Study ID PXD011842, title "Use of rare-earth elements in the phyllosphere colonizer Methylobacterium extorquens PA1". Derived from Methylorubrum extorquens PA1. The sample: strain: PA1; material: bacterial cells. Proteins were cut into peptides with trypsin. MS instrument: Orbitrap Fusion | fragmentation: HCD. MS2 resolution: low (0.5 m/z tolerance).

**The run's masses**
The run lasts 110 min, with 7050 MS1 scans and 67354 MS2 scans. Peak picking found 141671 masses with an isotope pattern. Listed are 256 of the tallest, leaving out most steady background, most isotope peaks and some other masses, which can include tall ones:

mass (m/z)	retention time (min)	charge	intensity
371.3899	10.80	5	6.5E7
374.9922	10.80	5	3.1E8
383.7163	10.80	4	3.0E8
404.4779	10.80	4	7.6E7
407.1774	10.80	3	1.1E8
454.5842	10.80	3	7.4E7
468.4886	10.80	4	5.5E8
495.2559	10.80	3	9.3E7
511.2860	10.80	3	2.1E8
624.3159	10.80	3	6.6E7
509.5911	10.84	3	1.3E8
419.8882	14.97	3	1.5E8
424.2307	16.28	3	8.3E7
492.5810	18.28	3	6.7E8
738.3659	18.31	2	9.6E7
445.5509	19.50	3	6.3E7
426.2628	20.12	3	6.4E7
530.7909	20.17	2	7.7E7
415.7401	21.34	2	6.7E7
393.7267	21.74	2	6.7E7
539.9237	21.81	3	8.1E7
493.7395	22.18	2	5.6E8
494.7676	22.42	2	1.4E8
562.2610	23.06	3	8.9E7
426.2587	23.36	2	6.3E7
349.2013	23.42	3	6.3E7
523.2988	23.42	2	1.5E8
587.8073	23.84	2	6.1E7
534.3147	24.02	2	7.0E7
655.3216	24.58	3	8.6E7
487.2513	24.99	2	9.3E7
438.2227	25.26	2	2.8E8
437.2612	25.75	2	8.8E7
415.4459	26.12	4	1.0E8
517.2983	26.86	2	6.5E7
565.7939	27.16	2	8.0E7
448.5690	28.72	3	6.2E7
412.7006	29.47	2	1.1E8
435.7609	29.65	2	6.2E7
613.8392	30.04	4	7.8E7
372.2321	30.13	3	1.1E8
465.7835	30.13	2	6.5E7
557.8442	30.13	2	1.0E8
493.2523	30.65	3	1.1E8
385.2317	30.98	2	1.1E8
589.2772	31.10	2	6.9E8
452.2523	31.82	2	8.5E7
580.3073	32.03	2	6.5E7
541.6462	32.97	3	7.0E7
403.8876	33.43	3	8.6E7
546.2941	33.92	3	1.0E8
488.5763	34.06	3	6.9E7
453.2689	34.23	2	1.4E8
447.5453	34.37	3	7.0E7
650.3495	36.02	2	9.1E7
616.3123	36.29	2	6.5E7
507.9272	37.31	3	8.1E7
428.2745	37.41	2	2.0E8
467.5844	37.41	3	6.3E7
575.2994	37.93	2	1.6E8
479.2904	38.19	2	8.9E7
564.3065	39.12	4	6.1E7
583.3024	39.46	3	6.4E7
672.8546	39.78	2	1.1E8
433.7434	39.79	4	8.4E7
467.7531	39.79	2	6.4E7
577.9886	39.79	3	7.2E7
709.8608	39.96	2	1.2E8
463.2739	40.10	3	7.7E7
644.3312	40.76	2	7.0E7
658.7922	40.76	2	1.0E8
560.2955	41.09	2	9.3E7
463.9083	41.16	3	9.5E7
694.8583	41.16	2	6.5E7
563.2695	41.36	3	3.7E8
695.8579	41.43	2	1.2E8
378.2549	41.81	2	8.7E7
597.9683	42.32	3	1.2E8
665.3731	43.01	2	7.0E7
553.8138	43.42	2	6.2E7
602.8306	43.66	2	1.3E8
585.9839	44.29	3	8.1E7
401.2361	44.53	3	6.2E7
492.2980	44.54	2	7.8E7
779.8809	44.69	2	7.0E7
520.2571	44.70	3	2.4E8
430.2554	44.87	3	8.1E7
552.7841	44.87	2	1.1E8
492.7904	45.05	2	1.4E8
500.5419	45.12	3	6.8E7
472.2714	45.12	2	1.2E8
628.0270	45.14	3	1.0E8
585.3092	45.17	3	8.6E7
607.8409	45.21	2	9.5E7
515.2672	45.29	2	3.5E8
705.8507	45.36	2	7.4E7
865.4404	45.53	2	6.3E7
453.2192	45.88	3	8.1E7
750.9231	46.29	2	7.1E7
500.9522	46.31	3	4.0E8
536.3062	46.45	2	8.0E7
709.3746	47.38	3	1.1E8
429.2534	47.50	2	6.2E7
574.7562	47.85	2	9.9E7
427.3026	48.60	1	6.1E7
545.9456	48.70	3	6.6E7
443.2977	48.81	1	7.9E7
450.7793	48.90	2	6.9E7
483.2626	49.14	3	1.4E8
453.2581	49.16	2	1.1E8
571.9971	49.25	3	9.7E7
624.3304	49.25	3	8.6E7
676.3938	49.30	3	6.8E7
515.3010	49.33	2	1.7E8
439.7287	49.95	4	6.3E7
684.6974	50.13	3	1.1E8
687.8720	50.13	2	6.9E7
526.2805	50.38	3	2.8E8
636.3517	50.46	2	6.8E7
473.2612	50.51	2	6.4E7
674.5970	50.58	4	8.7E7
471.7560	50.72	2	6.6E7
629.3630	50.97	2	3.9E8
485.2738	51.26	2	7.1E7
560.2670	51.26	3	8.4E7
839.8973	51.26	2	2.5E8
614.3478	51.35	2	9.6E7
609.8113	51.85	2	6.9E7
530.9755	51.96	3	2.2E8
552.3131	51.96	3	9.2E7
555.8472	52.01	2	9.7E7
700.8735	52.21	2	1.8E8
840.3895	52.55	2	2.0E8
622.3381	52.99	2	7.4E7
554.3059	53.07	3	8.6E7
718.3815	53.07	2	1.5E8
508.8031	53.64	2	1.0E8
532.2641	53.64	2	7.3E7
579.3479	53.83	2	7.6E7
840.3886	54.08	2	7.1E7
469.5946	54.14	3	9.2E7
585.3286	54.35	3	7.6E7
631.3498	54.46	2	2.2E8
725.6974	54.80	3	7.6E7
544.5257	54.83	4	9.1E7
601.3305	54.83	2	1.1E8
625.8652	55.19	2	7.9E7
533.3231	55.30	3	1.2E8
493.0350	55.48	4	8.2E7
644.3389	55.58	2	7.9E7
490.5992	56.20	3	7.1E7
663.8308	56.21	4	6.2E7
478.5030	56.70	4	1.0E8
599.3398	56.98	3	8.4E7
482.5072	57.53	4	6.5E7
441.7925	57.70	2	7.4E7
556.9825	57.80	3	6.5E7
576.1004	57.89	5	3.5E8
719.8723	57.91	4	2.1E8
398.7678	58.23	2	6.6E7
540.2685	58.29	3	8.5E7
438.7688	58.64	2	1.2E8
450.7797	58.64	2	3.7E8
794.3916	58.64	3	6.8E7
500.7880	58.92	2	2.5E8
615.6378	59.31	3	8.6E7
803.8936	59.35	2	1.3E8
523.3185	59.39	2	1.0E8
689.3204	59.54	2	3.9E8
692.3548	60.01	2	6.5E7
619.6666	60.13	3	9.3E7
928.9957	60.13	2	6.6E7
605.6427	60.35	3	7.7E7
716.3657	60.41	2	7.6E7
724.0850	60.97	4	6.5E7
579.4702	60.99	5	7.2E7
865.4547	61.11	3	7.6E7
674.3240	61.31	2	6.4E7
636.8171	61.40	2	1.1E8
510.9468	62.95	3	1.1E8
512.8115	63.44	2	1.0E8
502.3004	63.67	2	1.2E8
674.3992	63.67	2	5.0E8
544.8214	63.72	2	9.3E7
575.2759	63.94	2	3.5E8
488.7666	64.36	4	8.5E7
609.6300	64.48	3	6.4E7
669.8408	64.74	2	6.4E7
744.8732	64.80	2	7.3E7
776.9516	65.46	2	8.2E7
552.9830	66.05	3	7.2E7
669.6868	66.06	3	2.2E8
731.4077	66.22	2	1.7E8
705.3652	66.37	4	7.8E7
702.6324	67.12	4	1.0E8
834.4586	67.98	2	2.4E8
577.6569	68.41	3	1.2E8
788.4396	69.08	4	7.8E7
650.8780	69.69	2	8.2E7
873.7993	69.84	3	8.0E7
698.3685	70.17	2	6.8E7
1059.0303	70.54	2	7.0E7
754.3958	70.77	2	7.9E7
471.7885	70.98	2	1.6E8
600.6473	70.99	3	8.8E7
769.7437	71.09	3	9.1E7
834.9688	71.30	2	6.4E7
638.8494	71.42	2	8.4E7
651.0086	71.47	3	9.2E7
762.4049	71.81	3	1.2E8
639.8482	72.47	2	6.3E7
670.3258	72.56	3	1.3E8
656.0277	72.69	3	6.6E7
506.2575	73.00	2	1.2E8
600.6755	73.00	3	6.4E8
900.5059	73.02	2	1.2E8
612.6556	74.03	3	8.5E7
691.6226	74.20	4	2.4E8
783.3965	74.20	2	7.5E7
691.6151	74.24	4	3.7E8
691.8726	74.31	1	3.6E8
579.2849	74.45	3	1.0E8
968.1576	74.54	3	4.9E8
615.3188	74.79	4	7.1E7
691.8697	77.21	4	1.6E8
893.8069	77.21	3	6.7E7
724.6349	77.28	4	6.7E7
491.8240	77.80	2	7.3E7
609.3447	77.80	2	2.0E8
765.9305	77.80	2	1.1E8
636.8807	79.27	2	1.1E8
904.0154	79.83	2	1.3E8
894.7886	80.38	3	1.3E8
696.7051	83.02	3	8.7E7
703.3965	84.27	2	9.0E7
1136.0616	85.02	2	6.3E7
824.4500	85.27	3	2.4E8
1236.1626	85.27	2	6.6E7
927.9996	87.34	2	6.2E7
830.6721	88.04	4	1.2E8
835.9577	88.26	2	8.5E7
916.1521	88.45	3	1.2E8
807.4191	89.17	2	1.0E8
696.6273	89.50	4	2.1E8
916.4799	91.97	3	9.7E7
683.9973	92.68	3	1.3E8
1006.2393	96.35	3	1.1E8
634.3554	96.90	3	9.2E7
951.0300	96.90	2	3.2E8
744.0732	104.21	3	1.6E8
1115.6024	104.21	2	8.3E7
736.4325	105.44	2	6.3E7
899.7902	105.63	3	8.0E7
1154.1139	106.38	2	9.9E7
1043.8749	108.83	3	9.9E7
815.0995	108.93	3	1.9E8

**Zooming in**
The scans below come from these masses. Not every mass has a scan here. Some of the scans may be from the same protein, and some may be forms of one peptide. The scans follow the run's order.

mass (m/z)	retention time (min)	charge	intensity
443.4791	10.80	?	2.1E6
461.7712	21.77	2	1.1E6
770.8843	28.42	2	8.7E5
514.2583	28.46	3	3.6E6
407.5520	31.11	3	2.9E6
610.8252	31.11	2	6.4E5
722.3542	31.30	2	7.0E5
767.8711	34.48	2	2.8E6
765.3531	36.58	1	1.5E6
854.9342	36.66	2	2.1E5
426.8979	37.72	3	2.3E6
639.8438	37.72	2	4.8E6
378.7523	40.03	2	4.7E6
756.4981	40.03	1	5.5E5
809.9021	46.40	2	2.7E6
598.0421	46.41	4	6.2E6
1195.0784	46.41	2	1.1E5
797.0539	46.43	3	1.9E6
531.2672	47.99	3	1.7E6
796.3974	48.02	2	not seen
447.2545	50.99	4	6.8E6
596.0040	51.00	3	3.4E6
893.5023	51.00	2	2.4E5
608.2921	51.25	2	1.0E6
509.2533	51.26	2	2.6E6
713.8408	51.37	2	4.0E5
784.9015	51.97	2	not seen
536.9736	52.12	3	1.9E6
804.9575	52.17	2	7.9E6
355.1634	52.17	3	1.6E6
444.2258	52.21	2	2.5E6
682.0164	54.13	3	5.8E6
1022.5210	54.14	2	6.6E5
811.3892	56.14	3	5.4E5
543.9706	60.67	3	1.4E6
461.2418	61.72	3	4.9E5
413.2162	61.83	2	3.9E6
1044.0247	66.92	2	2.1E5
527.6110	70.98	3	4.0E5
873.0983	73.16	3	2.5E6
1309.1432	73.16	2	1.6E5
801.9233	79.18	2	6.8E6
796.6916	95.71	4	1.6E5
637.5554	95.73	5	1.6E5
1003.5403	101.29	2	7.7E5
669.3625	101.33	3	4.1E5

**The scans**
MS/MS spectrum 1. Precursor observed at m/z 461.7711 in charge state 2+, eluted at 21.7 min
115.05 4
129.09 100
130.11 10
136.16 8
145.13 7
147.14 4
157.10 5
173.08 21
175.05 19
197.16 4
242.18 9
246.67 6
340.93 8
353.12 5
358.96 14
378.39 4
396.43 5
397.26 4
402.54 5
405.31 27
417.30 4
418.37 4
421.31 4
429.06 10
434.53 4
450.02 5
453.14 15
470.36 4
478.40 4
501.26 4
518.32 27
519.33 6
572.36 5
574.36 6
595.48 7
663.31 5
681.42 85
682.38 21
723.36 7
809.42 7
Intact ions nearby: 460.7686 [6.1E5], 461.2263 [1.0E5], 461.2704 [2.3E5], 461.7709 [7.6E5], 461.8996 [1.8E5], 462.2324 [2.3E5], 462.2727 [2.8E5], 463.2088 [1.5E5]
Peaks accounted for: 136.16 Y immonium; 157.10 y1-H2O; 175.05 y1; 242.18 b2; 405.31 b3; 417.30 y3; 478.40 a4; 501.26 y4-NH3; 518.32 y4; 519.33 y4 M+1; 663.31 y5-H2O; 681.42 y5; 682.38 y5 M+1; 809.42 y6
Best match: LKYTIER [0.99]
From: Sulfite reductase [NADPH] hemoprotein beta-component (cysI, A9W4X6, Methylorubrum extorquens)

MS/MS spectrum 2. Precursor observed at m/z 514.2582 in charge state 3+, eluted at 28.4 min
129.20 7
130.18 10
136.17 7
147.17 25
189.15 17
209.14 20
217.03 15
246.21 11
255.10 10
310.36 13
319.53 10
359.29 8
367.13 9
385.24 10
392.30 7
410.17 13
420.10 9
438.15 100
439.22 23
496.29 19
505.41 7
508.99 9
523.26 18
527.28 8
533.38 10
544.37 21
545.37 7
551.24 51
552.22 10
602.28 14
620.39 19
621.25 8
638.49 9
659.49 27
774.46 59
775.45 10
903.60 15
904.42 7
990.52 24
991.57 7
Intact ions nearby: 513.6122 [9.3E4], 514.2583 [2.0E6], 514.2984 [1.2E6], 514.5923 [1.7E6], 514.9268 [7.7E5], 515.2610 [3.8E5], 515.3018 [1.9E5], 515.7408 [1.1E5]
Peaks accounted for: 129.20 y1-H2O; 130.18 y1-NH3; 147.17 y1; 209.14 b2; 246.21 y2; 319.53 b7^2+; 359.29 y3; 367.13 b4; 438.15 b5; 439.22 b5 M+1; 527.28 y5-NH3; 533.38 b6-H2O; 544.37 y5; 545.37 y5 M+1; 551.24 b6; 552.22 b6 M+1; 620.39 b7-H2O; 621.25 b7-H2O M+1; 638.49 b7; 659.49 y6; 774.46 y7; 775.45 y7 M+1; 903.60 y8; 904.42 y8 M+1; 990.52 y9; 991.57 y9 M+1
Best match: HATGAISEDDGQLVK [0.99]
From: Sulfite reductase [NADPH] hemoprotein beta-component (cysI, A9W4X6, Methylorubrum extorquens)

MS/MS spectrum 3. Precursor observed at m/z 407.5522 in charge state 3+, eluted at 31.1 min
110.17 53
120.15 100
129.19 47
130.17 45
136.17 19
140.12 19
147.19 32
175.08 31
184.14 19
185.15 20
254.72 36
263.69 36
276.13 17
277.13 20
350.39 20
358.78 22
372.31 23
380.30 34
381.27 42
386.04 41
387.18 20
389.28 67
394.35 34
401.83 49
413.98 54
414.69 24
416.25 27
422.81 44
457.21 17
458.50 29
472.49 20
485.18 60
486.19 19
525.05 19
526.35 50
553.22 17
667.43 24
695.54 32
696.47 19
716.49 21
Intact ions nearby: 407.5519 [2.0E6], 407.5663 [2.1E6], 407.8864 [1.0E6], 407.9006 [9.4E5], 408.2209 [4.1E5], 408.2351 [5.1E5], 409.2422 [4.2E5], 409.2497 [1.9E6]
Peaks accounted for: 110.17 H immonium; 120.15 F immonium; 136.17 Y immonium; 147.19 y1; 185.15 y5^3+; 277.13 y5^2+; 358.78 y6^2+; 401.83 parent-H2O^3+; 416.25 y4; 422.81 y7^2+; 553.22 y5; 716.49 y6
Best match: QTFQYHGVIK [0.98]
From: Sulfite reductase [NADPH] hemoprotein beta-component (cysI, A9W4X6, Methylorubrum extorquens)

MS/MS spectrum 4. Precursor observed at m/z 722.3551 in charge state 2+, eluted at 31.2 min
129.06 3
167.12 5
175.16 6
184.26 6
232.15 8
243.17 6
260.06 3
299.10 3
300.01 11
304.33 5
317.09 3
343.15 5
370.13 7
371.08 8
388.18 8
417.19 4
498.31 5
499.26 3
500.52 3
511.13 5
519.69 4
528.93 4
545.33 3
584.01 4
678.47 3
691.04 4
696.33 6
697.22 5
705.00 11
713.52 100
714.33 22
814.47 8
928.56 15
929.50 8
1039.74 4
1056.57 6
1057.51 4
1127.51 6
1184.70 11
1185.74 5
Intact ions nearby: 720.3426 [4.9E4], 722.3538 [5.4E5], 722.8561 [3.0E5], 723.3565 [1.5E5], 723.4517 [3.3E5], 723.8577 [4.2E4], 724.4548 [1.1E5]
Peaks accounted for: 175.16 y1; 232.15 a2; 243.17 b2-NH3; 260.06 b2; 299.10 b3-H2O; 300.01 b3-NH3; 304.33 y2; 317.09 b3; 370.13 b4-H2O; 371.08 b4-NH3; 388.18 b4; 417.19 y3; 498.31 b5-H2O; 528.93 y9^2+; 545.33 y4; 696.33 y6-NH3; 814.47 y7; 928.56 y8; 929.50 y8 M+1; 1056.57 y9; 1057.51 y9 M+1; 1127.51 y10; 1184.70 y11; 1185.74 y11 M+1
Best match: QMGAQNTPAQLER [0.99]
From: Ankyrin repeat domain-containing protein (KEC54_22840, A0AAX3WF96, Methylorubrum extorquens)

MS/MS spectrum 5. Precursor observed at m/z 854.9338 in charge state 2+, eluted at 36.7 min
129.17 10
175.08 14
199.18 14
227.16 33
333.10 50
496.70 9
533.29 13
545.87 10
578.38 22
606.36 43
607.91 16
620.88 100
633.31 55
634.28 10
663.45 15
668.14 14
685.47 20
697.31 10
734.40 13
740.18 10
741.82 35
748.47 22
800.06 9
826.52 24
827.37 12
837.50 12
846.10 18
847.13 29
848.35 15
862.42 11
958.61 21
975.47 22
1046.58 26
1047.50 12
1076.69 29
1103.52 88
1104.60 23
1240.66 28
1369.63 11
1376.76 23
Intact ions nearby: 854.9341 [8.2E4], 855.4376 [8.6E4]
Peaks accounted for: 175.08 y1; 199.18 a2; 227.16 b2; 333.10 y3; 578.38 a5; 606.36 b5; 620.88 y13^2+; 633.31 y7; 634.28 y7 M+1; 663.45 b6; 685.47 y14^2+; 734.40 b7; 741.82 y15^2+; 748.47 y8; 846.10 parent-H2O^2+; 862.42 b8; 975.47 y10; 1046.58 y11; 1047.50 y11 M+1; 1076.69 b10; 1103.52 y12; 1104.60 y12 M+1; 1240.66 y13; 1369.63 y14; 1376.76 b14
Best match: LLLEHGAQVDGAGDGTR [0.99]
From: Ankyrin repeat domain-containing protein (KEC54_22840, A0AAX3WF96, Methylorubrum extorquens)

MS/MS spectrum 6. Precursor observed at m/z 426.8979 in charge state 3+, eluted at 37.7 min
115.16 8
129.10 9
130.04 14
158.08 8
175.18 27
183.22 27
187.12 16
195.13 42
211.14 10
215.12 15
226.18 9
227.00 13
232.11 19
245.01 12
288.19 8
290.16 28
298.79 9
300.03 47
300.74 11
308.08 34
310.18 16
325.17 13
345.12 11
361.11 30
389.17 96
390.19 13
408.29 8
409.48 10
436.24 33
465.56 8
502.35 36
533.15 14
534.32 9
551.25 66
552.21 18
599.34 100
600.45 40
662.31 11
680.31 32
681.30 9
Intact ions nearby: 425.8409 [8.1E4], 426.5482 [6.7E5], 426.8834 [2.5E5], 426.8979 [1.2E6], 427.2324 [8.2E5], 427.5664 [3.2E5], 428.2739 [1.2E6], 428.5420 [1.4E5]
Peaks accounted for: 158.08 y1-NH3; 175.18 y1; 195.13 b2; 288.19 y2; 290.16 b3-H2O; 300.03 y5^2+; 308.08 b3; 389.17 y3 or b7^2+; 408.29 a4; 436.24 b4; 502.35 y4; 551.25 b5; 552.21 b5 M+1; 599.34 y5; 600.45 y5 M+1; 662.31 b6-H2O; 680.31 b6; 681.30 b6 M+1
Best match: HGLQDEPITIR [0.99]
From: Sulfite reductase [NADPH] hemoprotein beta-component (cysI, A9W4X6, Methylorubrum extorquens)

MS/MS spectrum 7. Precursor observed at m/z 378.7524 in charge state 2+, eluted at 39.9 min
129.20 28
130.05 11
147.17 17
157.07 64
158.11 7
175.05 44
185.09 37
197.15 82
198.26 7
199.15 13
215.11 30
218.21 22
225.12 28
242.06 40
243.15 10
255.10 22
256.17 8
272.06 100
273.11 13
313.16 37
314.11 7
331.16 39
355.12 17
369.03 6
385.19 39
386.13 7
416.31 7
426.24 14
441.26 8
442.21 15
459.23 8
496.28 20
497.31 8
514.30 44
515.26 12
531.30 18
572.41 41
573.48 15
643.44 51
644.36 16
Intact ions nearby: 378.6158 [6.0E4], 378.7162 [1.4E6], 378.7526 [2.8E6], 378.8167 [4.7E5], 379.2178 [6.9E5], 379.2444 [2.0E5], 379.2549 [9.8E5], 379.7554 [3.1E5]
Peaks accounted for: 129.20 y1-H2O; 147.17 y1; 157.07 a2; 185.09 b2; 218.21 y2; 313.16 y3-H2O; 331.16 y3; 426.24 b4; 441.26 y4-H2O; 459.23 y4; 572.41 y5; 573.48 y5 M+1; 643.44 y6; 644.36 y6 M+1
Best match: IALQLAK [0.95]
From: Sulfite reductase [NADPH] hemoprotein beta-component (cysI, A9W4X6, Methylorubrum extorquens)

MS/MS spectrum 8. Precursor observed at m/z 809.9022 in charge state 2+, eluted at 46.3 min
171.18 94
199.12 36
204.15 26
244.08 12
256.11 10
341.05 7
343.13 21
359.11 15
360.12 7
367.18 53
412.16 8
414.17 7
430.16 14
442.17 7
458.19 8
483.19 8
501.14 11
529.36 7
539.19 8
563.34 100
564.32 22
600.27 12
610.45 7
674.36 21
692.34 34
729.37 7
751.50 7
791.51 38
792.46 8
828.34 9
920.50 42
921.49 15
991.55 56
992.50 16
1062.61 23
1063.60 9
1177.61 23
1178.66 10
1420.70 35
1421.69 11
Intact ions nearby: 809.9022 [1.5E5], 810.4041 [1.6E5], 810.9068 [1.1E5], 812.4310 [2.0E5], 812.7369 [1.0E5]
Peaks accounted for: 171.18 a2; 199.12 b2; 204.15 y2; 256.11 b3; 367.18 y3; 414.17 a5; 442.17 b5; 529.36 a6; 539.19 b6-H2O; 563.34 y5; 564.32 y5 M+1; 600.27 a7; 610.45 b7-H2O; 674.36 y6-H2O; 692.34 y6; 751.50 y15-H2O^2+; 791.51 y7; 792.46 y7 M+1; 828.34 b9; 920.50 y8; 921.49 y8 M+1; 991.55 y9; 992.50 y9 M+1; 1062.61 y10; 1063.60 y10 M+1; 1177.61 y11; 1178.66 y11 M+1; 1420.70 y14; 1421.69 y14 M+1
Best match: VVGGEDAAEVEPVYGK [0.99]
From: Sulfite reductase [NADPH] hemoprotein beta-component (cysI, A9W4X6, Methylorubrum extorquens)

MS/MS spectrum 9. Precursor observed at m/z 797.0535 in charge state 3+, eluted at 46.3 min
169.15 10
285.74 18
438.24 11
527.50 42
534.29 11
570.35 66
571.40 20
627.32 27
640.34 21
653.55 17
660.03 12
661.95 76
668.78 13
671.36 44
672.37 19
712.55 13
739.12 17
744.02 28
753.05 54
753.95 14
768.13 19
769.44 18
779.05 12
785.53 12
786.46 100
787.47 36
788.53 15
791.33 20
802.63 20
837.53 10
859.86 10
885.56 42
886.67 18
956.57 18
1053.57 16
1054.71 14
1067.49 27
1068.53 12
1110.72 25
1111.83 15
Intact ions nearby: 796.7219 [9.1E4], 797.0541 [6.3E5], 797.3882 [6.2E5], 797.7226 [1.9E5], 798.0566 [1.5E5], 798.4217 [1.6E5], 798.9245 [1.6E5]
Peaks accounted for: 285.74 y6^2+; 527.50 y11^2+; 534.29 b9^2+; 570.35 y6; 571.40 y6 M+1; 627.32 b5; 640.34 b11^2+; 660.03 b12-H2O^2+; 661.95 y14^2+; 668.78 b12^2+; 671.36 y7; 672.37 y7 M+1; 712.55 y15^2+; 739.12 b22^3+; 744.02 b14-H2O^2+; 753.05 b14^2+; 768.13 y16-H2O^2+; 769.44 y8-NH3; 786.46 y8; 787.47 y8 M+1; 791.33 parent-H2O^3+; 802.63 b15^2+; 837.53 b7; 859.86 b16^2+; 885.56 y9; 886.67 y9 M+1; 956.57 y10; 1053.57 y11; 1067.49 b9; 1068.53 b9 M+1; 1110.72 y12; 1111.83 y12 M+1
Best match: MDDHKPIETPDGPAVDTPGIGAR [0.99]
From: Sulfite reductase [NADPH] hemoprotein beta-component (cysI, A9W4X6, Methylorubrum extorquens)

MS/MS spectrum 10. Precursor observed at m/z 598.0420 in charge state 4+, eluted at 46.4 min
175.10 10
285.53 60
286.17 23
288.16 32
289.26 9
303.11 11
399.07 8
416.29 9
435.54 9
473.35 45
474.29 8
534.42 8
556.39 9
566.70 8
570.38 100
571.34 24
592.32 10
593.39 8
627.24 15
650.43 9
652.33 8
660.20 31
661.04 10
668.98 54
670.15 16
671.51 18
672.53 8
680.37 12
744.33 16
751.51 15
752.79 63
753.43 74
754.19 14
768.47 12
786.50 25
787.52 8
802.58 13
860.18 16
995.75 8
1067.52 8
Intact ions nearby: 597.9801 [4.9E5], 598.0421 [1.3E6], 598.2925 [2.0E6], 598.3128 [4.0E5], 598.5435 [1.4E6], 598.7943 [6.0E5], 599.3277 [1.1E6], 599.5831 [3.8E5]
The same neutral mass as scan 9, in a different charge state and at about the same time. Recurring here: that scan's b9^2+, b12^2+, b14^2+, b15^2+, b16^2+, y6, y7 and y8.
Peaks accounted for: 175.10 y1; 286.17 y3-NH3 or y6^2+; 303.11 y3; 416.29 y4; 473.35 y5; 474.29 y5 M+1; 534.42 b9^2+; 570.38 y6; 571.34 y6 M+1; 627.24 b5; 660.20 b12-H2O^2+ or b12-NH3^2+; 668.98 b12^2+; 671.51 y7; 672.53 y7 M+1; 744.33 b14-NH3^2+ or b14-H2O^2+; 752.79 b14^2+; 786.50 y8; 787.52 y8 M+1; 802.58 b15^2+; 860.18 b16^2+; 1067.52 b9
Best match: MDDHKPIETPDGPAVDTPGIGAR [0.99]
From: Sulfite reductase [NADPH] hemoprotein beta-component (cysI, A9W4X6, Methylorubrum extorquens)

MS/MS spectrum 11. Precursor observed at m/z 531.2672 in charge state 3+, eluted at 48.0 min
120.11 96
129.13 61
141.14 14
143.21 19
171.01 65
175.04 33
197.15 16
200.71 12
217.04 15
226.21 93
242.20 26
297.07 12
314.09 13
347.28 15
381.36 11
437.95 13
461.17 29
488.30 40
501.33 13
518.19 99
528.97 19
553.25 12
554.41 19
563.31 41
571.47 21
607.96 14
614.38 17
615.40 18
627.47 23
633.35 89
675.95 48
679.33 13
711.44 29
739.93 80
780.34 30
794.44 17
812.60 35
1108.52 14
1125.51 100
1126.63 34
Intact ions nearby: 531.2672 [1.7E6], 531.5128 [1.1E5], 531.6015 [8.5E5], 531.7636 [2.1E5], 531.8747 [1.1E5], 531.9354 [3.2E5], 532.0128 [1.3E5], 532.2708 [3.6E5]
Peaks accounted for: 120.11 F immonium; 143.21 a2; 171.01 b2; 175.04 y1; 242.20 b3; 347.28 y3; 461.17 y4; 501.33 y5-NH3; 518.19 y5; 528.97 b10-H2O^2+; 554.41 y10-H2O^2+; 563.31 y10^2+; 614.38 b12-H2O^2+; 627.47 y11^2+; 633.35 y6; 675.95 y12^2+; 711.44 b7 or y13^2+; 739.93 y14^2+; 780.34 y7; 794.44 b8-H2O; 812.60 b8; 1108.52 y10-NH3; 1125.51 y10; 1126.63 y10 M+1
Best match: LGAPKPFTFDGNGDR [0.99]
From: Sulfite reductase [NADPH] hemoprotein beta-component (cysI, A9W4X6, Methylorubrum extorquens)

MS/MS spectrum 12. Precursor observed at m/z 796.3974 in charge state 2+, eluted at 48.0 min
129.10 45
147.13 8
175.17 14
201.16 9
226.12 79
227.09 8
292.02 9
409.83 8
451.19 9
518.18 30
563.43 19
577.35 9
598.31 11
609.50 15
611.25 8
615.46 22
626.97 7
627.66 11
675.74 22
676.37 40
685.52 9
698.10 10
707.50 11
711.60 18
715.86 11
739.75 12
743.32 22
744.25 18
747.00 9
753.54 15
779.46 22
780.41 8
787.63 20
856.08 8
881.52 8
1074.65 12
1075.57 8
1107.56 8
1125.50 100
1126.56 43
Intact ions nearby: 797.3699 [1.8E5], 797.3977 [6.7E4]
The same neutral mass as scan 11, at another charge and at about the same time. Shared peaks include that scan's y1, y5, y7, y10, y10^2+ and y11^2+.
Peaks accounted for: 175.17 y1; 518.18 y5; 563.43 y10^2+; 627.66 y11^2+; 711.60 y13^2+ or b7; 780.41 y7; 787.63 parent-H2O^2+; 881.52 y8; 1074.65 b10; 1075.57 b10 M+1; 1107.56 y10-H2O; 1125.50 y10; 1126.56 y10 M+1
Best match: LGAPKPFTFDGNGDR [0.99]
From: Sulfite reductase [NADPH] hemoprotein beta-component (cysI, A9W4X6, Methylorubrum extorquens)

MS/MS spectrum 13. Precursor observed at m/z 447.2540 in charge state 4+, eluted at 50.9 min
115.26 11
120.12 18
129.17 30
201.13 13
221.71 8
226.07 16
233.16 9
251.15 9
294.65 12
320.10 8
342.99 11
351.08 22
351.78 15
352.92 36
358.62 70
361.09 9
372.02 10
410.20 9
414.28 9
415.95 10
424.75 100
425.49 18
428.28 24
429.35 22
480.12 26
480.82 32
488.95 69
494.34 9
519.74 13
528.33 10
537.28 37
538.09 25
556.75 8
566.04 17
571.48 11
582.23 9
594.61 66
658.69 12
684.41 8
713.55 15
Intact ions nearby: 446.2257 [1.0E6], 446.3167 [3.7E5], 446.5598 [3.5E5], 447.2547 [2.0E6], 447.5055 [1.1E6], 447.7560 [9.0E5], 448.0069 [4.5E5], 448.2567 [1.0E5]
Peaks accounted for: 120.12 F immonium; 251.15 y4^2+; 294.65 y5^2+; 358.62 y9^3+; 424.75 y7^2+; 488.95 y8^2+; 537.28 y9^2+; 566.04 y10^2+; 582.23 b5-NH3; 594.61 y11^2+; 684.41 y6-NH3; 713.55 b7
Best match: IKDIEGGPQFLSGLRR [0.99]
From: Sulfite reductase [NADPH] hemoprotein beta-component (cysI, A9W4X6, Methylorubrum extorquens)

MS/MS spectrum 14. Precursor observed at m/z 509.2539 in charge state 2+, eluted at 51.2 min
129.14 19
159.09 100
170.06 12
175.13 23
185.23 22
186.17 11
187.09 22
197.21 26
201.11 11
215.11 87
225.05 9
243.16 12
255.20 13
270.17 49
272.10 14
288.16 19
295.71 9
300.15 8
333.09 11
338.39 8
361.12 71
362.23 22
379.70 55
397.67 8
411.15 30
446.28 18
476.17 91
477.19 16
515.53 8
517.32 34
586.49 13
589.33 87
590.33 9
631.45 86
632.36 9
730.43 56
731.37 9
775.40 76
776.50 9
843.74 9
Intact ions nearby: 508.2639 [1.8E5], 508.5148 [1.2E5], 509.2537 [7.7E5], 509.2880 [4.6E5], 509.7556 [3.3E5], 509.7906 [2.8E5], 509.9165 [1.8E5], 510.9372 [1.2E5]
Peaks accounted for: 159.09 W immonium; 175.13 y1; 215.11 a2; 225.05 b2-H2O; 243.16 b2; 361.12 y3; 362.23 y3 M+1; 411.15 b3-H2O; 476.17 y4; 477.19 y4 M+1; 589.33 y5; 590.33 y5 M+1; 775.40 y6; 776.50 y6 M+1
Best match: EIWLDGER [0.99]
From: Sulfite reductase [NADPH] hemoprotein beta-component (cysI, A9W4X6, Methylorubrum extorquens)

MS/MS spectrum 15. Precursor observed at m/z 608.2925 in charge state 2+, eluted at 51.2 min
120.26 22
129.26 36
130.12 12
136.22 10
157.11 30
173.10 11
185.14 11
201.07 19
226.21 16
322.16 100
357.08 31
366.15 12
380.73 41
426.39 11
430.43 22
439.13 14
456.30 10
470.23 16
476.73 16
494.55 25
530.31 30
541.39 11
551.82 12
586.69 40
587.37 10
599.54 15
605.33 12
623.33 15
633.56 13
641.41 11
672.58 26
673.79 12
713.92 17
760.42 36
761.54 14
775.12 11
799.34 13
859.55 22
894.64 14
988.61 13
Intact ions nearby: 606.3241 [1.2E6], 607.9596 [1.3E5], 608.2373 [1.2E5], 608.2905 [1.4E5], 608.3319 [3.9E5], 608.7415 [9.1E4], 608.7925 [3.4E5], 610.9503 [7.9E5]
Peaks accounted for: 120.26 F immonium; 129.26 a1; 157.11 b1; 322.16 y2; 357.08 b3; 380.73 y6^2+; 430.43 y7^2+; 456.30 b4; 530.31 y9^2+; 599.54 parent-H2O^2+; 605.33 y5-H2O; 623.33 y5; 760.42 y6; 761.54 y6 M+1; 859.55 y7; 894.64 b8; 988.61 y8
Best match: (+43.01)-IAEVHEGDFR [0.85] or other [0.15]
From: Sulfite reductase [NADPH] hemoprotein beta-component (cysI, A9W4X6, Methylorubrum extorquens)

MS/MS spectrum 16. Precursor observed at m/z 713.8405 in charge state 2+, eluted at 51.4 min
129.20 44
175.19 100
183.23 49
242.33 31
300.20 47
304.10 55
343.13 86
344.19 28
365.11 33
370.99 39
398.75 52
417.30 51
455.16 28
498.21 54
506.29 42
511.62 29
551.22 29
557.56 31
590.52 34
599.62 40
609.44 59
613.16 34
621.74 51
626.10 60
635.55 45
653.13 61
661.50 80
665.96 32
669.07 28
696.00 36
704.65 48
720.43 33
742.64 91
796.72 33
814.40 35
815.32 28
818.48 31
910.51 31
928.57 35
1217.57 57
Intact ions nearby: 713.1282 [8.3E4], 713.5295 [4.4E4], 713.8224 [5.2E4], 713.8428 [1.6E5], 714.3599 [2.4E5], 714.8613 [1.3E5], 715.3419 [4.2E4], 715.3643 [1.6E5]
Compared with scan 4, the neutral mass is about 17.03 Da lighter. Shared peaks include scan 4's y1, y2, y3, y7 and y8. Moved by the same mass: scan 4's b3 to 300.20, b4 to 370.99.
Peaks accounted for: 175.19 y1; 300.20 b3; 304.10 y2; 370.99 b4; 417.30 y3; 613.16 b6; 704.65 parent-H2O^2+; 814.40 y7; 928.57 y8
Best match: (-17.03)-QMGAQNTPAQLER [0.99]
From: Ankyrin repeat domain-containing protein (KEC54_22840, A0AAX3WF96, Methylorubrum extorquens)

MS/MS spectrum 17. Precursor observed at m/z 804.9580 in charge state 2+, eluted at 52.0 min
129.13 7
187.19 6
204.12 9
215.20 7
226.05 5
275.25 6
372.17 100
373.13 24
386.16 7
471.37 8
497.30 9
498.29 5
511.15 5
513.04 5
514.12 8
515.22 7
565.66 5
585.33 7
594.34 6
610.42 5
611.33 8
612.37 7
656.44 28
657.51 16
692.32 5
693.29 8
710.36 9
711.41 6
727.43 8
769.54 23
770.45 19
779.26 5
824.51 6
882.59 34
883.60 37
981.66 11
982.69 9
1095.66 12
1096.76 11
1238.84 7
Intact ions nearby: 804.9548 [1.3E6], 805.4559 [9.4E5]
Peaks accounted for: 129.13 y1-H2O; 204.12 y2; 215.20 b2; 275.25 y3; 372.17 y4; 373.13 y4 M+1; 386.16 b4; 471.37 y5; 497.30 b5-NH3; 514.12 b5; 585.33 y6; 610.42 b6-H2O; 611.33 b6-NH3; 656.44 y7; 657.51 y7 M+1; 710.36 b7-NH3; 727.43 b7; 769.54 y8; 882.59 y9; 981.66 y10; 1095.66 y11
Best match: LTGNQNVIIANVPAGK [0.99]
From: Sulfite reductase [NADPH] hemoprotein beta-component (cysI, A9W4X6, Methylorubrum extorquens)

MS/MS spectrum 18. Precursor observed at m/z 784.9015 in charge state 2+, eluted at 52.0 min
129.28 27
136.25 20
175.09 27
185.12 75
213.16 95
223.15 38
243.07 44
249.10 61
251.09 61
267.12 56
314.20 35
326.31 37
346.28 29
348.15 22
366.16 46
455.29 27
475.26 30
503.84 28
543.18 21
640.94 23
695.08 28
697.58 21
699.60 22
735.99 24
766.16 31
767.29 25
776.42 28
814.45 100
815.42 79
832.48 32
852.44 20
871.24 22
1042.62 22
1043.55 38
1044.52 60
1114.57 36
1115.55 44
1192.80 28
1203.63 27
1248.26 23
Peaks accounted for: 175.09 y1; 185.12 a2; 213.16 b2; 326.31 b3; 455.29 b4; 475.26 y4; 814.45 y7; 852.44 b9; 1043.55 y10; 1114.57 y11
Best match: VILEAGGDPELANDR [0.99]
From: Ankyrin repeat domain-containing protein (KEC54_22840, A0AAX3WF96, Methylorubrum extorquens)

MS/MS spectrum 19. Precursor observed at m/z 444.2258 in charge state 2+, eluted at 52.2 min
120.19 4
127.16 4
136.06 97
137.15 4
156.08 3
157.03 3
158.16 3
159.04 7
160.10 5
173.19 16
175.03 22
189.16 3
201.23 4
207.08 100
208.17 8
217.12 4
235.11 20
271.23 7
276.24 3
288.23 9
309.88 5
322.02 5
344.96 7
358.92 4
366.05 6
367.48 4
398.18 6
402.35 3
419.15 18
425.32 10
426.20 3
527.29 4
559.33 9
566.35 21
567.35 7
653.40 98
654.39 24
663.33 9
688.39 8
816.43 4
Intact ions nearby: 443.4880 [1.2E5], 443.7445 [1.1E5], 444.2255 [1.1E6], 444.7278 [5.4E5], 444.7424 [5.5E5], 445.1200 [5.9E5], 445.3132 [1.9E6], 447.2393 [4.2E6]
Peaks accounted for: 120.19 F immonium; 136.06 Y immonium; 157.03 y1-H2O; 175.03 y1; 207.08 a2; 217.12 b2-H2O; 235.11 b2; 271.23 y2-NH3; 288.23 y2; 322.02 b3; 402.35 y3-NH3; 419.15 y3; 566.35 y4; 567.35 y4 M+1; 653.40 y5; 654.39 y5 M+1; 816.43 y6
Best match: AYSFMIR [0.99]
From: Sulfite reductase [NADPH] hemoprotein beta-component (cysI, A9W4X6, Methylorubrum extorquens)

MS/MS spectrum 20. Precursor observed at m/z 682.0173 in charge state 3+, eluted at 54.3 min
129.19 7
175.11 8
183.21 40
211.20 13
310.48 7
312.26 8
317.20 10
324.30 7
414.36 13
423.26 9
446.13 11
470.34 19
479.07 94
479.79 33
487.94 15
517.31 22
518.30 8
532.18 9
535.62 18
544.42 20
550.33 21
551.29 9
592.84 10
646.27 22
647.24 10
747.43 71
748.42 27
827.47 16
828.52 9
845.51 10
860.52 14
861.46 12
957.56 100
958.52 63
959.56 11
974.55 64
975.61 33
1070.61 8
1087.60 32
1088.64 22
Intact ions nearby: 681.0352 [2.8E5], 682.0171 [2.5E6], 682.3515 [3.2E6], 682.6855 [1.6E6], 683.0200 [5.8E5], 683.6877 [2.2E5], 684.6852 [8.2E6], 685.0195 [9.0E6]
Peaks accounted for: 129.19 a1; 175.11 y1; 317.20 y3; 423.26 b7^2+; 470.34 y9-H2O^2+; 479.07 y9^2+; 487.94 b8^2+; 517.31 y5; 518.30 y5 M+1; 544.42 b9^2+; 550.33 b4; 551.29 b4 M+1; 592.84 b10^2+; 646.27 y6; 647.24 y6 M+1; 747.43 y7; 748.42 y7 M+1; 827.47 b7-H2O; 828.52 b7-H2O M+1; 845.51 b7; 860.52 y8; 957.56 y9; 958.52 y9 M+1; 974.55 b8; 975.61 b8 M+1; 1070.61 y10; 1087.60 b9; 1088.64 b9 M+1
Best match: RYETPPTELPITEAEAAR [0.99]
From: Sulfite reductase [NADPH] hemoprotein beta-component (cysI, A9W4X6, Methylorubrum extorquens)

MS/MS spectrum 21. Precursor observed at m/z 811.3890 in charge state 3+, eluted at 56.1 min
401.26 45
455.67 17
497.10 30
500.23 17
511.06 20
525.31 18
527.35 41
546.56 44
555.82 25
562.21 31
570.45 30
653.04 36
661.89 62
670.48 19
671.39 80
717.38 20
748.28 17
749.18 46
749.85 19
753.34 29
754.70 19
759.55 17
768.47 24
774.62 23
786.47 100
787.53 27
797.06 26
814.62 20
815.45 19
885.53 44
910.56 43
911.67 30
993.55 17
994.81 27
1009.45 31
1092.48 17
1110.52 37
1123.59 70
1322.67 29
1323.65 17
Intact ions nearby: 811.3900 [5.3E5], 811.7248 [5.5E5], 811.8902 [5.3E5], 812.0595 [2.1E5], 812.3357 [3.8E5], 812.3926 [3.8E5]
Peaks accounted for: 527.35 y11^2+; 555.82 y12^2+ or b9^2+; 570.45 y6; 653.04 b11-H2O^2+ or y14-H2O^2+; 661.89 y14^2+ or b11^2+; 671.39 y7; 753.34 b22^3+ or y22^3+; 774.62 b14^2+; 786.47 y8; 787.53 y8 M+1; 885.53 y9; 1009.45 b8; 1092.48 b9-H2O; 1110.52 b9 or y12; 1322.67 y14 or b11
Best match: (+43.01)-MDDHKPIETPDGPAVDTPGIGAR [0.30] or MDDHK(+43.01)PIETPDGPAVDTPGIGAR [0.05] or other [0.65]
From: Sulfite reductase [NADPH] hemoprotein beta-component (cysI, A9W4X6, Methylorubrum extorquens), if the peptide is right

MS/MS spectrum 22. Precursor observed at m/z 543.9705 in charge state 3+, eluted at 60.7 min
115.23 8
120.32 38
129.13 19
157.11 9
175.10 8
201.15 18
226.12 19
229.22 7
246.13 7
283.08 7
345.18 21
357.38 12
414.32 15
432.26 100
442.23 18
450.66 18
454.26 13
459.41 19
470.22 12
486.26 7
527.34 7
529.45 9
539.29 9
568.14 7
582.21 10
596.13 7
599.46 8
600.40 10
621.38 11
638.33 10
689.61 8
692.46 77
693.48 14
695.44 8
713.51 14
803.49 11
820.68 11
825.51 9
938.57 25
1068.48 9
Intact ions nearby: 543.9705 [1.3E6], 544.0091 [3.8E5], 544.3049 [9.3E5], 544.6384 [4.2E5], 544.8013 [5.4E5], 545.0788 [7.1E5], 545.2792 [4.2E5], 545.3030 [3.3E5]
Peaks accounted for: 120.32 F immonium; 157.11 y1-H2O; 175.10 y1; 345.18 y3; 357.38 b7^2+ or b3; 414.32 y4-H2O; 432.26 y4; 459.41 y8^2+; 470.22 b4 or b9^2+; 527.34 y5-H2O; 599.46 b5; 638.33 b6-H2O; 692.46 y6; 693.48 y6 M+1; 713.51 b7; 803.49 y7-NH3; 820.68 y7; 938.57 b9
Best match: IKDIEGGPQFLSGLR [0.98]
From: Sulfite reductase [NADPH] hemoprotein beta-component (cysI, A9W4X6, Methylorubrum extorquens)

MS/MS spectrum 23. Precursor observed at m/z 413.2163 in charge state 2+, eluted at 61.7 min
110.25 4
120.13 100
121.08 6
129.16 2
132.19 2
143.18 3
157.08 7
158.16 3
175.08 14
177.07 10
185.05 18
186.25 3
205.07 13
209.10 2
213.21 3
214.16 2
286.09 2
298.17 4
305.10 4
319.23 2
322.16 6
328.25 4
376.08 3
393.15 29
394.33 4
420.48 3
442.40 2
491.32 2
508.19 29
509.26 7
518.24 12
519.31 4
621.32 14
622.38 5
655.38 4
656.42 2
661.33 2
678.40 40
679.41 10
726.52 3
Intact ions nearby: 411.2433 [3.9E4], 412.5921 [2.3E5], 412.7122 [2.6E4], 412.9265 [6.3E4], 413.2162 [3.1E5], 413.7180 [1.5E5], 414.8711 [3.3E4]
Peaks accounted for: 157.08 y1-H2O; 175.08 y1; 177.07 a2; 205.07 b2; 305.10 y2-NH3; 322.16 y2; 376.08 y3-NH3; 393.15 y3; 394.33 y3 M+1; 508.19 y4; 509.26 y4 M+1; 621.32 y5; 622.38 y5 M+1; 661.33 y6-NH3; 678.40 y6; 679.41 y6 M+1
Best match: FGLDAFR [0.99]
From: Sulfite reductase [NADPH] hemoprotein beta-component (cysI, A9W4X6, Methylorubrum extorquens)

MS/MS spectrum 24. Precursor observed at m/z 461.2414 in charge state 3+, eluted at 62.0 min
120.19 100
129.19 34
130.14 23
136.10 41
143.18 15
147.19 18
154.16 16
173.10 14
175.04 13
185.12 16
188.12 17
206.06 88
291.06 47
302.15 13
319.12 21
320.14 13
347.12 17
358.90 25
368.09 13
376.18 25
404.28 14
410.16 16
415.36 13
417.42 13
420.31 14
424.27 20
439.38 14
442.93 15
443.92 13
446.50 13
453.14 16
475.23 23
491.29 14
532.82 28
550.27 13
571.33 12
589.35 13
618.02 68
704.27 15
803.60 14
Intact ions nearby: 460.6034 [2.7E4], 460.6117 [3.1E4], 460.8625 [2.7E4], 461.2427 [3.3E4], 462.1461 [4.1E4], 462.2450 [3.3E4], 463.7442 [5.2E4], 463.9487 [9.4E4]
Peaks accounted for: 120.19 F immonium; 129.19 y1-H2O; 147.19 y1; 188.12 y3^2+ or b2-NH3; 404.28 b7^2+; 475.23 y8^2+; 532.82 y9^2+; 589.35 y10^2+; 618.02 y11^2+
Best match: FGLDAFRAEVEK [0.99]
From: Sulfite reductase [NADPH] hemoprotein beta-component (cysI, A9W4X6, Methylorubrum extorquens)

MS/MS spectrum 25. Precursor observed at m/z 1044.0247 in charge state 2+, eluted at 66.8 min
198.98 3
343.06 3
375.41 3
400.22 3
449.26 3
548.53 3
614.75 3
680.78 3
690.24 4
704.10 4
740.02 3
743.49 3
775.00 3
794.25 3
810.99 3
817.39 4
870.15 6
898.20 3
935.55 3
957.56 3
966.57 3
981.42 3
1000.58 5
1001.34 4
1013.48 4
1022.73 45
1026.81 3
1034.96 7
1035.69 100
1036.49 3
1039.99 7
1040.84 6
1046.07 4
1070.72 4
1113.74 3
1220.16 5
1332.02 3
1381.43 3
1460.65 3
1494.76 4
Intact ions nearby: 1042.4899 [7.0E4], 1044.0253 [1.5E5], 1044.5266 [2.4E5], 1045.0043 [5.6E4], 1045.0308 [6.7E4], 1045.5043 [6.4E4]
Peaks accounted for: 690.24 b5; 957.56 y9; 1000.58 b8-NH3; 1034.96 parent-H2O^2+; 1070.72 y10; 1113.74 b9-NH3; 1494.76 y14
Best match: (+43.01)-RYETPPTELPITEAEAAR [0.25] or other [0.75]
From: Sulfite reductase [NADPH] hemoprotein beta-component (cysI, A9W4X6, Methylorubrum extorquens), if the peptide is right

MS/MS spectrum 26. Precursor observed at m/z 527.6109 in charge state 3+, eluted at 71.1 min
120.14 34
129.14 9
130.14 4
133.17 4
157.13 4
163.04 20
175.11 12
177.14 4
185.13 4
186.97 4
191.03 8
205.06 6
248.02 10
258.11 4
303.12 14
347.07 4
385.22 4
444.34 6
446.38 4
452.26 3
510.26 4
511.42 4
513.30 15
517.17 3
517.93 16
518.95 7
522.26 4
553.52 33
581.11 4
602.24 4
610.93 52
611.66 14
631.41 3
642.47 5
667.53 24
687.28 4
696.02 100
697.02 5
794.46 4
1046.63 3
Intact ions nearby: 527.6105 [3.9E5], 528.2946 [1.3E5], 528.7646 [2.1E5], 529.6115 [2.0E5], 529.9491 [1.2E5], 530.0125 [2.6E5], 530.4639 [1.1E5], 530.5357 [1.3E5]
Peaks accounted for: 120.14 F immonium; 157.13 y1-H2O; 163.04 a1; 175.11 y1; 191.03 b1; 248.02 b2; 303.12 y2; 444.34 y7^2+; 452.26 b8-H2O^2+; 513.30 y4-H2O; 517.93 y8^2+; 553.52 y9^2+; 610.93 y10^2+; 667.53 y11^2+; 696.02 y12^2+
Best match: (+43.01)-FGLDAFRAEVEKR [0.85] or other [0.15]
From: Sulfite reductase [NADPH] hemoprotein beta-component (cysI, A9W4X6, Methylorubrum extorquens)

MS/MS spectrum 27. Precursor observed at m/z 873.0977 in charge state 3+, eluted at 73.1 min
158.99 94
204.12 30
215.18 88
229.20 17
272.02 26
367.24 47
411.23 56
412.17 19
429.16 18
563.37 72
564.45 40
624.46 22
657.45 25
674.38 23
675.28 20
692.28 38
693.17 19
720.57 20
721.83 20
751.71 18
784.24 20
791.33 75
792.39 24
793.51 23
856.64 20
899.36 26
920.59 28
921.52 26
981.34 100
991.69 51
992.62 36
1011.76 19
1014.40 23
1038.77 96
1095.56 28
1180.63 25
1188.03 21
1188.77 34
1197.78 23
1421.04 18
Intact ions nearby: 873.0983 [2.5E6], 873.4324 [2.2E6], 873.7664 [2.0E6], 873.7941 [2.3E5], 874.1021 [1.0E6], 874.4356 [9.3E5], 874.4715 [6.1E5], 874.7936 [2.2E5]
Against scan 8, this peptide measures about 998.48 Da heavier. The peaks in common include that scan's y2, y3, y5, y6, y7, y8 and y9. Moved by the same mass: that scan's b2 to 1197.78 (b10 here).
Peaks accounted for: 158.99 W immonium; 204.12 y2; 215.18 a2; 367.24 y3; 411.23 b3-H2O; 412.17 b3-H2O M+1; 429.16 b3; 563.37 y5; 657.45 b5; 674.38 y6-H2O; 692.28 y6; 693.17 y6 M+1; 791.33 y7; 792.39 y7 M+1; 920.59 y8; 981.34 y19^2+; 991.69 y9; 992.62 y9 M+1; 1038.77 y20^2+; 1180.63 b10-NH3; 1188.03 y22^2+; 1197.78 b10
Best match: EIWLDGERVVGGEDAAEVEPVYGK [0.99]
From: Sulfite reductase [NADPH] hemoprotein beta-component (cysI, A9W4X6, Methylorubrum extorquens)

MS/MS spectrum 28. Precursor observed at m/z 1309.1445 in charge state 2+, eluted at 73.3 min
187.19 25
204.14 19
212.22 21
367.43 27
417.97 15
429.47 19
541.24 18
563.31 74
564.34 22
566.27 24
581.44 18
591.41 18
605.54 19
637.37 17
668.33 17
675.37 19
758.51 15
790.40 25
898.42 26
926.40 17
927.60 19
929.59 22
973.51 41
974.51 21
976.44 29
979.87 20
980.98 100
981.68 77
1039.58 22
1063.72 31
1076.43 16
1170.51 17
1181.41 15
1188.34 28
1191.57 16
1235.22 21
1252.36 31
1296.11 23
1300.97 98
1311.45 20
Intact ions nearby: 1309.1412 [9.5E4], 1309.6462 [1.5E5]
Same neutral mass as scan 27, at another charge and at about the same time. Shared peaks include scan 27's y2, y3, y5, y19^2+ and y22^2+.
Peaks accounted for: 187.19 y2-NH3; 204.14 y2; 367.43 y3; 563.31 y5; 564.34 y5 M+1; 675.37 y6-NH3; 973.51 y9-H2O; 980.98 y19^2+; 1188.34 y22^2+; 1300.97 parent-NH3^2+; 1311.45 b12
Best match: EIWLDGERVVGGEDAAEVEPVYGK [0.90]
From: Sulfite reductase [NADPH] hemoprotein beta-component (cysI, A9W4X6, Methylorubrum extorquens)

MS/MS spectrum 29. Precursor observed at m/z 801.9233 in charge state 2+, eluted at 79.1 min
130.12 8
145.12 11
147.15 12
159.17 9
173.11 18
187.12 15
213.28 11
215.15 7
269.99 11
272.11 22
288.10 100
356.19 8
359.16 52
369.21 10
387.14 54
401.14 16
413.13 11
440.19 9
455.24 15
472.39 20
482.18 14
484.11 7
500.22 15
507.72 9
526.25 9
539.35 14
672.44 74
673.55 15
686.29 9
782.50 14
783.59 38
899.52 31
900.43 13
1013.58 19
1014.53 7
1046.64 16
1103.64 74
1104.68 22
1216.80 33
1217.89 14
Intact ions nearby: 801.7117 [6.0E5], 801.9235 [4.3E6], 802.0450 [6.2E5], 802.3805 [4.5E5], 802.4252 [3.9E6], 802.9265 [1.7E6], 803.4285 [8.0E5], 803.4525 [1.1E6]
Peaks accounted for: 130.12 y1-NH3; 145.12 a2; 147.15 y1; 173.11 b2; 269.99 b3-H2O; 288.10 b3; 359.16 a4; 369.21 b4-H2O; 387.14 b4; 401.14 y7^2+; 472.39 a5; 482.18 b5-H2O; 500.22 b5; 539.35 b6-H2O; 672.44 y6; 673.55 y6 M+1; 686.29 b7-H2O; 782.50 y7-H2O; 899.52 y8; 900.43 y8 M+1; 1046.64 y9; 1103.64 y10; 1104.68 y10 M+1; 1216.80 y11; 1217.89 y11 M+1
Best match: TADVLGFVQPEDALK [0.99]
From: Sulfite reductase [NADPH] hemoprotein beta-component (cysI, A9W4X6, Methylorubrum extorquens)

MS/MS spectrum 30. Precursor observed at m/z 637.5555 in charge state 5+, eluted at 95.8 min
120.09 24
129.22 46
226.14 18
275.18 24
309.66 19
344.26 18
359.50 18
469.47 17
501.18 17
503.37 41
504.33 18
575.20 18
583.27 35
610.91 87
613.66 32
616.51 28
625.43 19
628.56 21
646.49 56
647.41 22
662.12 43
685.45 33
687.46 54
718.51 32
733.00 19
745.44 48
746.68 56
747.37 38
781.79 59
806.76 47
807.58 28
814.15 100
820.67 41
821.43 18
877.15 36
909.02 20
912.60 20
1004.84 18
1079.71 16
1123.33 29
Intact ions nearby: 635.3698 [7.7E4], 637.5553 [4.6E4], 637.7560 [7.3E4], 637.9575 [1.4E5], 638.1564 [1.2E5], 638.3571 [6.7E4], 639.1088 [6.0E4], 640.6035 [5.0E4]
Peaks accounted for: 120.09 F immonium; 129.22 y1-H2O; 275.18 y2; 344.26 y6^2+; 503.37 y4; 504.33 y4 M+1; 575.20 b5; 616.51 y5; 628.56 b6-H2O; 646.49 b6; 647.41 b6 M+1; 687.46 y6; 745.44 b7; 746.68 b21^3+; 781.79 y21^3+; 814.15 y22^3+; 1004.84 y9; 1079.71 y19^2+; 1123.33 y20^2+
Best match: FKTVVAVPPSNEVDIFAHDLGFIAILDKK [0.90]
From: Sulfite reductase [NADPH] hemoprotein beta-component (cysI, A9W4X6, Methylorubrum extorquens)

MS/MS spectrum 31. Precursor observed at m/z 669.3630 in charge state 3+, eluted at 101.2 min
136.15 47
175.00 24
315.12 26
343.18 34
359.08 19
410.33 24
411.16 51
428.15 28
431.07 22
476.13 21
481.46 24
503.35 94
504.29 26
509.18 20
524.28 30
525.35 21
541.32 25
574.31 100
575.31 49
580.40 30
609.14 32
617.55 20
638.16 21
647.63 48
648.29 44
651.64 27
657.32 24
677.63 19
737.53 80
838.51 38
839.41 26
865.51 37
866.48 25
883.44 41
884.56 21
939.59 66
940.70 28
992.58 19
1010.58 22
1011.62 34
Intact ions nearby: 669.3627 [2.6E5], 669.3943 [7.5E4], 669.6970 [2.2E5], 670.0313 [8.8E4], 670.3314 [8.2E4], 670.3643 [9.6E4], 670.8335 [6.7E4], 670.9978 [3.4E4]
Peaks accounted for: 136.15 Y immonium; 175.00 y1; 315.12 b2; 411.16 b3-NH3; 428.15 b3; 503.35 y5; 504.29 y5 M+1; 524.28 b4-NH3; 541.32 b4; 574.31 y6; 575.31 y6 M+1; 737.53 y7; 838.51 y8; 839.41 y8 M+1; 865.51 b7-H2O; 883.44 b7; 884.56 b7 M+1; 939.59 y17^2+ or y9; 1010.58 y10
Best match: QWLILDNIATTYAGSALR [0.99]
From: Sulfite reductase [NADPH] hemoprotein beta-component (cysI, A9W4X6, Methylorubrum extorquens)

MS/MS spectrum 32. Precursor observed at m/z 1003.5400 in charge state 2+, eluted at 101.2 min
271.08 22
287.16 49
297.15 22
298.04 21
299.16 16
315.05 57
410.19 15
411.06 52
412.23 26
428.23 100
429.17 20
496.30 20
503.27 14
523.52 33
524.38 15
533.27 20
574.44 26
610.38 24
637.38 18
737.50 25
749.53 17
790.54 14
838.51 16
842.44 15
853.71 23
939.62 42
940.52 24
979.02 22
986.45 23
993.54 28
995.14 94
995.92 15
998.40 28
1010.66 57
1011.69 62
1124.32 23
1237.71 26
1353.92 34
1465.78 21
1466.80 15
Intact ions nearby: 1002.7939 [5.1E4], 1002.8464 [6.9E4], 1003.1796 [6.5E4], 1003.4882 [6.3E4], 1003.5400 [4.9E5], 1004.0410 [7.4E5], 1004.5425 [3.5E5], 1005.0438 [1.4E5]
The same neutral mass as scan 31, in a different charge state and at about the same time. The peaks in common include scan 31's b2, b3, y5, y6, y7, y8 and y10.
Peaks accounted for: 287.16 a2; 297.15 b2-H2O; 315.05 b2; 410.19 b3-H2O; 428.23 b3; 429.17 b3 M+1; 503.27 y5; 523.52 b4-H2O; 574.44 y6; 610.38 y12-H2O^2+; 637.38 b5-NH3; 737.50 y7; 838.51 y8; 939.62 y9; 940.52 y9 M+1; 993.54 y10-NH3; 1010.66 y10; 1237.71 y12; 1465.78 y14; 1466.80 y14 M+1
Best match: QWLILDNIATTYAGSALR [0.99]
From: Sulfite reductase [NADPH] hemoprotein beta-component (cysI, A9W4X6, Methylorubrum extorquens)

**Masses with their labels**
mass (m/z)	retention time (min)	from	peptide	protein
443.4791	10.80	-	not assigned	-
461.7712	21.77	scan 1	LKYTIER	cysI
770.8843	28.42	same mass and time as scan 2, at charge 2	HATGAISEDDGQLVK	cysI
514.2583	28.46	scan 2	HATGAISEDDGQLVK	cysI
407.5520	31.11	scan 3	QTFQYHGVIK	cysI
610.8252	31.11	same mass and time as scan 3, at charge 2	QTFQYHGVIK	cysI
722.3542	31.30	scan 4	QMGAQNTPAQLER	Ankyrin repeat domain-containing protein (A0AAX3WF96)
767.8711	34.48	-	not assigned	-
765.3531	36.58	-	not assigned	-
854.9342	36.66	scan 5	LLLEHGAQVDGAGDGTR	Ankyrin repeat domain-containing protein (A0AAX3WF96)
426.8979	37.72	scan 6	HGLQDEPITIR	cysI
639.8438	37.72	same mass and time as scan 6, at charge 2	HGLQDEPITIR	cysI
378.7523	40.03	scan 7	IALQLAK	cysI
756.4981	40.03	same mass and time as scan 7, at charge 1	IALQLAK	cysI
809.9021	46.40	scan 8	VVGGEDAAEVEPVYGK	cysI
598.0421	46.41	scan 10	MDDHKPIETPDGPAVDTPGIGAR	cysI
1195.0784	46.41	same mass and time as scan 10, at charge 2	MDDHKPIETPDGPAVDTPGIGAR	cysI
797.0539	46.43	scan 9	MDDHKPIETPDGPAVDTPGIGAR	cysI
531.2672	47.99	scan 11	LGAPKPFTFDGNGDR	cysI
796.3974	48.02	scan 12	LGAPKPFTFDGNGDR	cysI
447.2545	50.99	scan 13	IKDIEGGPQFLSGLRR	cysI
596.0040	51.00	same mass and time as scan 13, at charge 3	IKDIEGGPQFLSGLRR	cysI
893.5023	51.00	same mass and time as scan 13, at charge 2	IKDIEGGPQFLSGLRR	cysI
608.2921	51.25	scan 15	(+43.01)-IAEVHEGDFR	cysI
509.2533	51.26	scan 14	EIWLDGER	cysI
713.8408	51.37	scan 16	(-17.03)-QMGAQNTPAQLER	Ankyrin repeat domain-containing protein (A0AAX3WF96)
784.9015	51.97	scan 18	VILEAGGDPELANDR	Ankyrin repeat domain-containing protein (A0AAX3WF96)
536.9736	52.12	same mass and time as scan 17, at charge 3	LTGNQNVIIANVPAGK	cysI
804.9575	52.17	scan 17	LTGNQNVIIANVPAGK	cysI
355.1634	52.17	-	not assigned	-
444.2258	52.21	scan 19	AYSFMIR	cysI
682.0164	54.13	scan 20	RYETPPTELPITEAEAAR	cysI
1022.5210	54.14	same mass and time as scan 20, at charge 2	RYETPPTELPITEAEAAR	cysI
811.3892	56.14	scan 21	(+43.01)-MDDHKPIETPDGPAVDTPGIGAR (only a guess)	cysI, if the peptide is right
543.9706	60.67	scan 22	IKDIEGGPQFLSGLR	cysI
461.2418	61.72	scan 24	FGLDAFRAEVEK	cysI
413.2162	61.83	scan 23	FGLDAFR	cysI
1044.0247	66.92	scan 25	(+43.01)-RYETPPTELPITEAEAAR (only a guess)	cysI, if the peptide is right
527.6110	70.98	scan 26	(+43.01)-FGLDAFRAEVEKR	cysI
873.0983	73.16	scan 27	EIWLDGERVVGGEDAAEVEPVYGK	cysI
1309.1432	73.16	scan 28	EIWLDGERVVGGEDAAEVEPVYGK	cysI
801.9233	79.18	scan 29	TADVLGFVQPEDALK	cysI
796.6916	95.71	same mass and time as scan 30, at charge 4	FKTVVAVPPSNEVDIFAHDLGFIAILDKK	cysI
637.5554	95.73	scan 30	FKTVVAVPPSNEVDIFAHDLGFIAILDKK	cysI
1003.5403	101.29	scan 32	QWLILDNIATTYAGSALR	cysI
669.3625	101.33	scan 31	QWLILDNIATTYAGSALR	cysI

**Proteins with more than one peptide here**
- Scans 1, 2, 3, 6, 7, 8, 9, 10, 11, 12, 13, 14, 15, 17, 19, 20, 22, 23, 24, 26, 27, 28, 29, 30, 31 and 32: 22 peptides of Sulfite reductase [NADPH] hemoprotein beta-component (cysI, A9W4X6, Methylorubrum extorquens). These scans cover residues 1-41, 69-83, 107-113, 125-142, 147-156, 198-204, 219-242, 249-277, 304-318, 341-360, 365-379, 401-442 and 500-510 of its 612 residues. Scans 21 and 25 may belong here too.
- Scans 4, 5, 16 and 18: 3 peptides of Ankyrin repeat domain-containing protein (KEC54_22840, A0AAX3WF96, Methylorubrum extorquens). These scans cover residues 70-84, 103-119 and 160-172 of its 180 residues.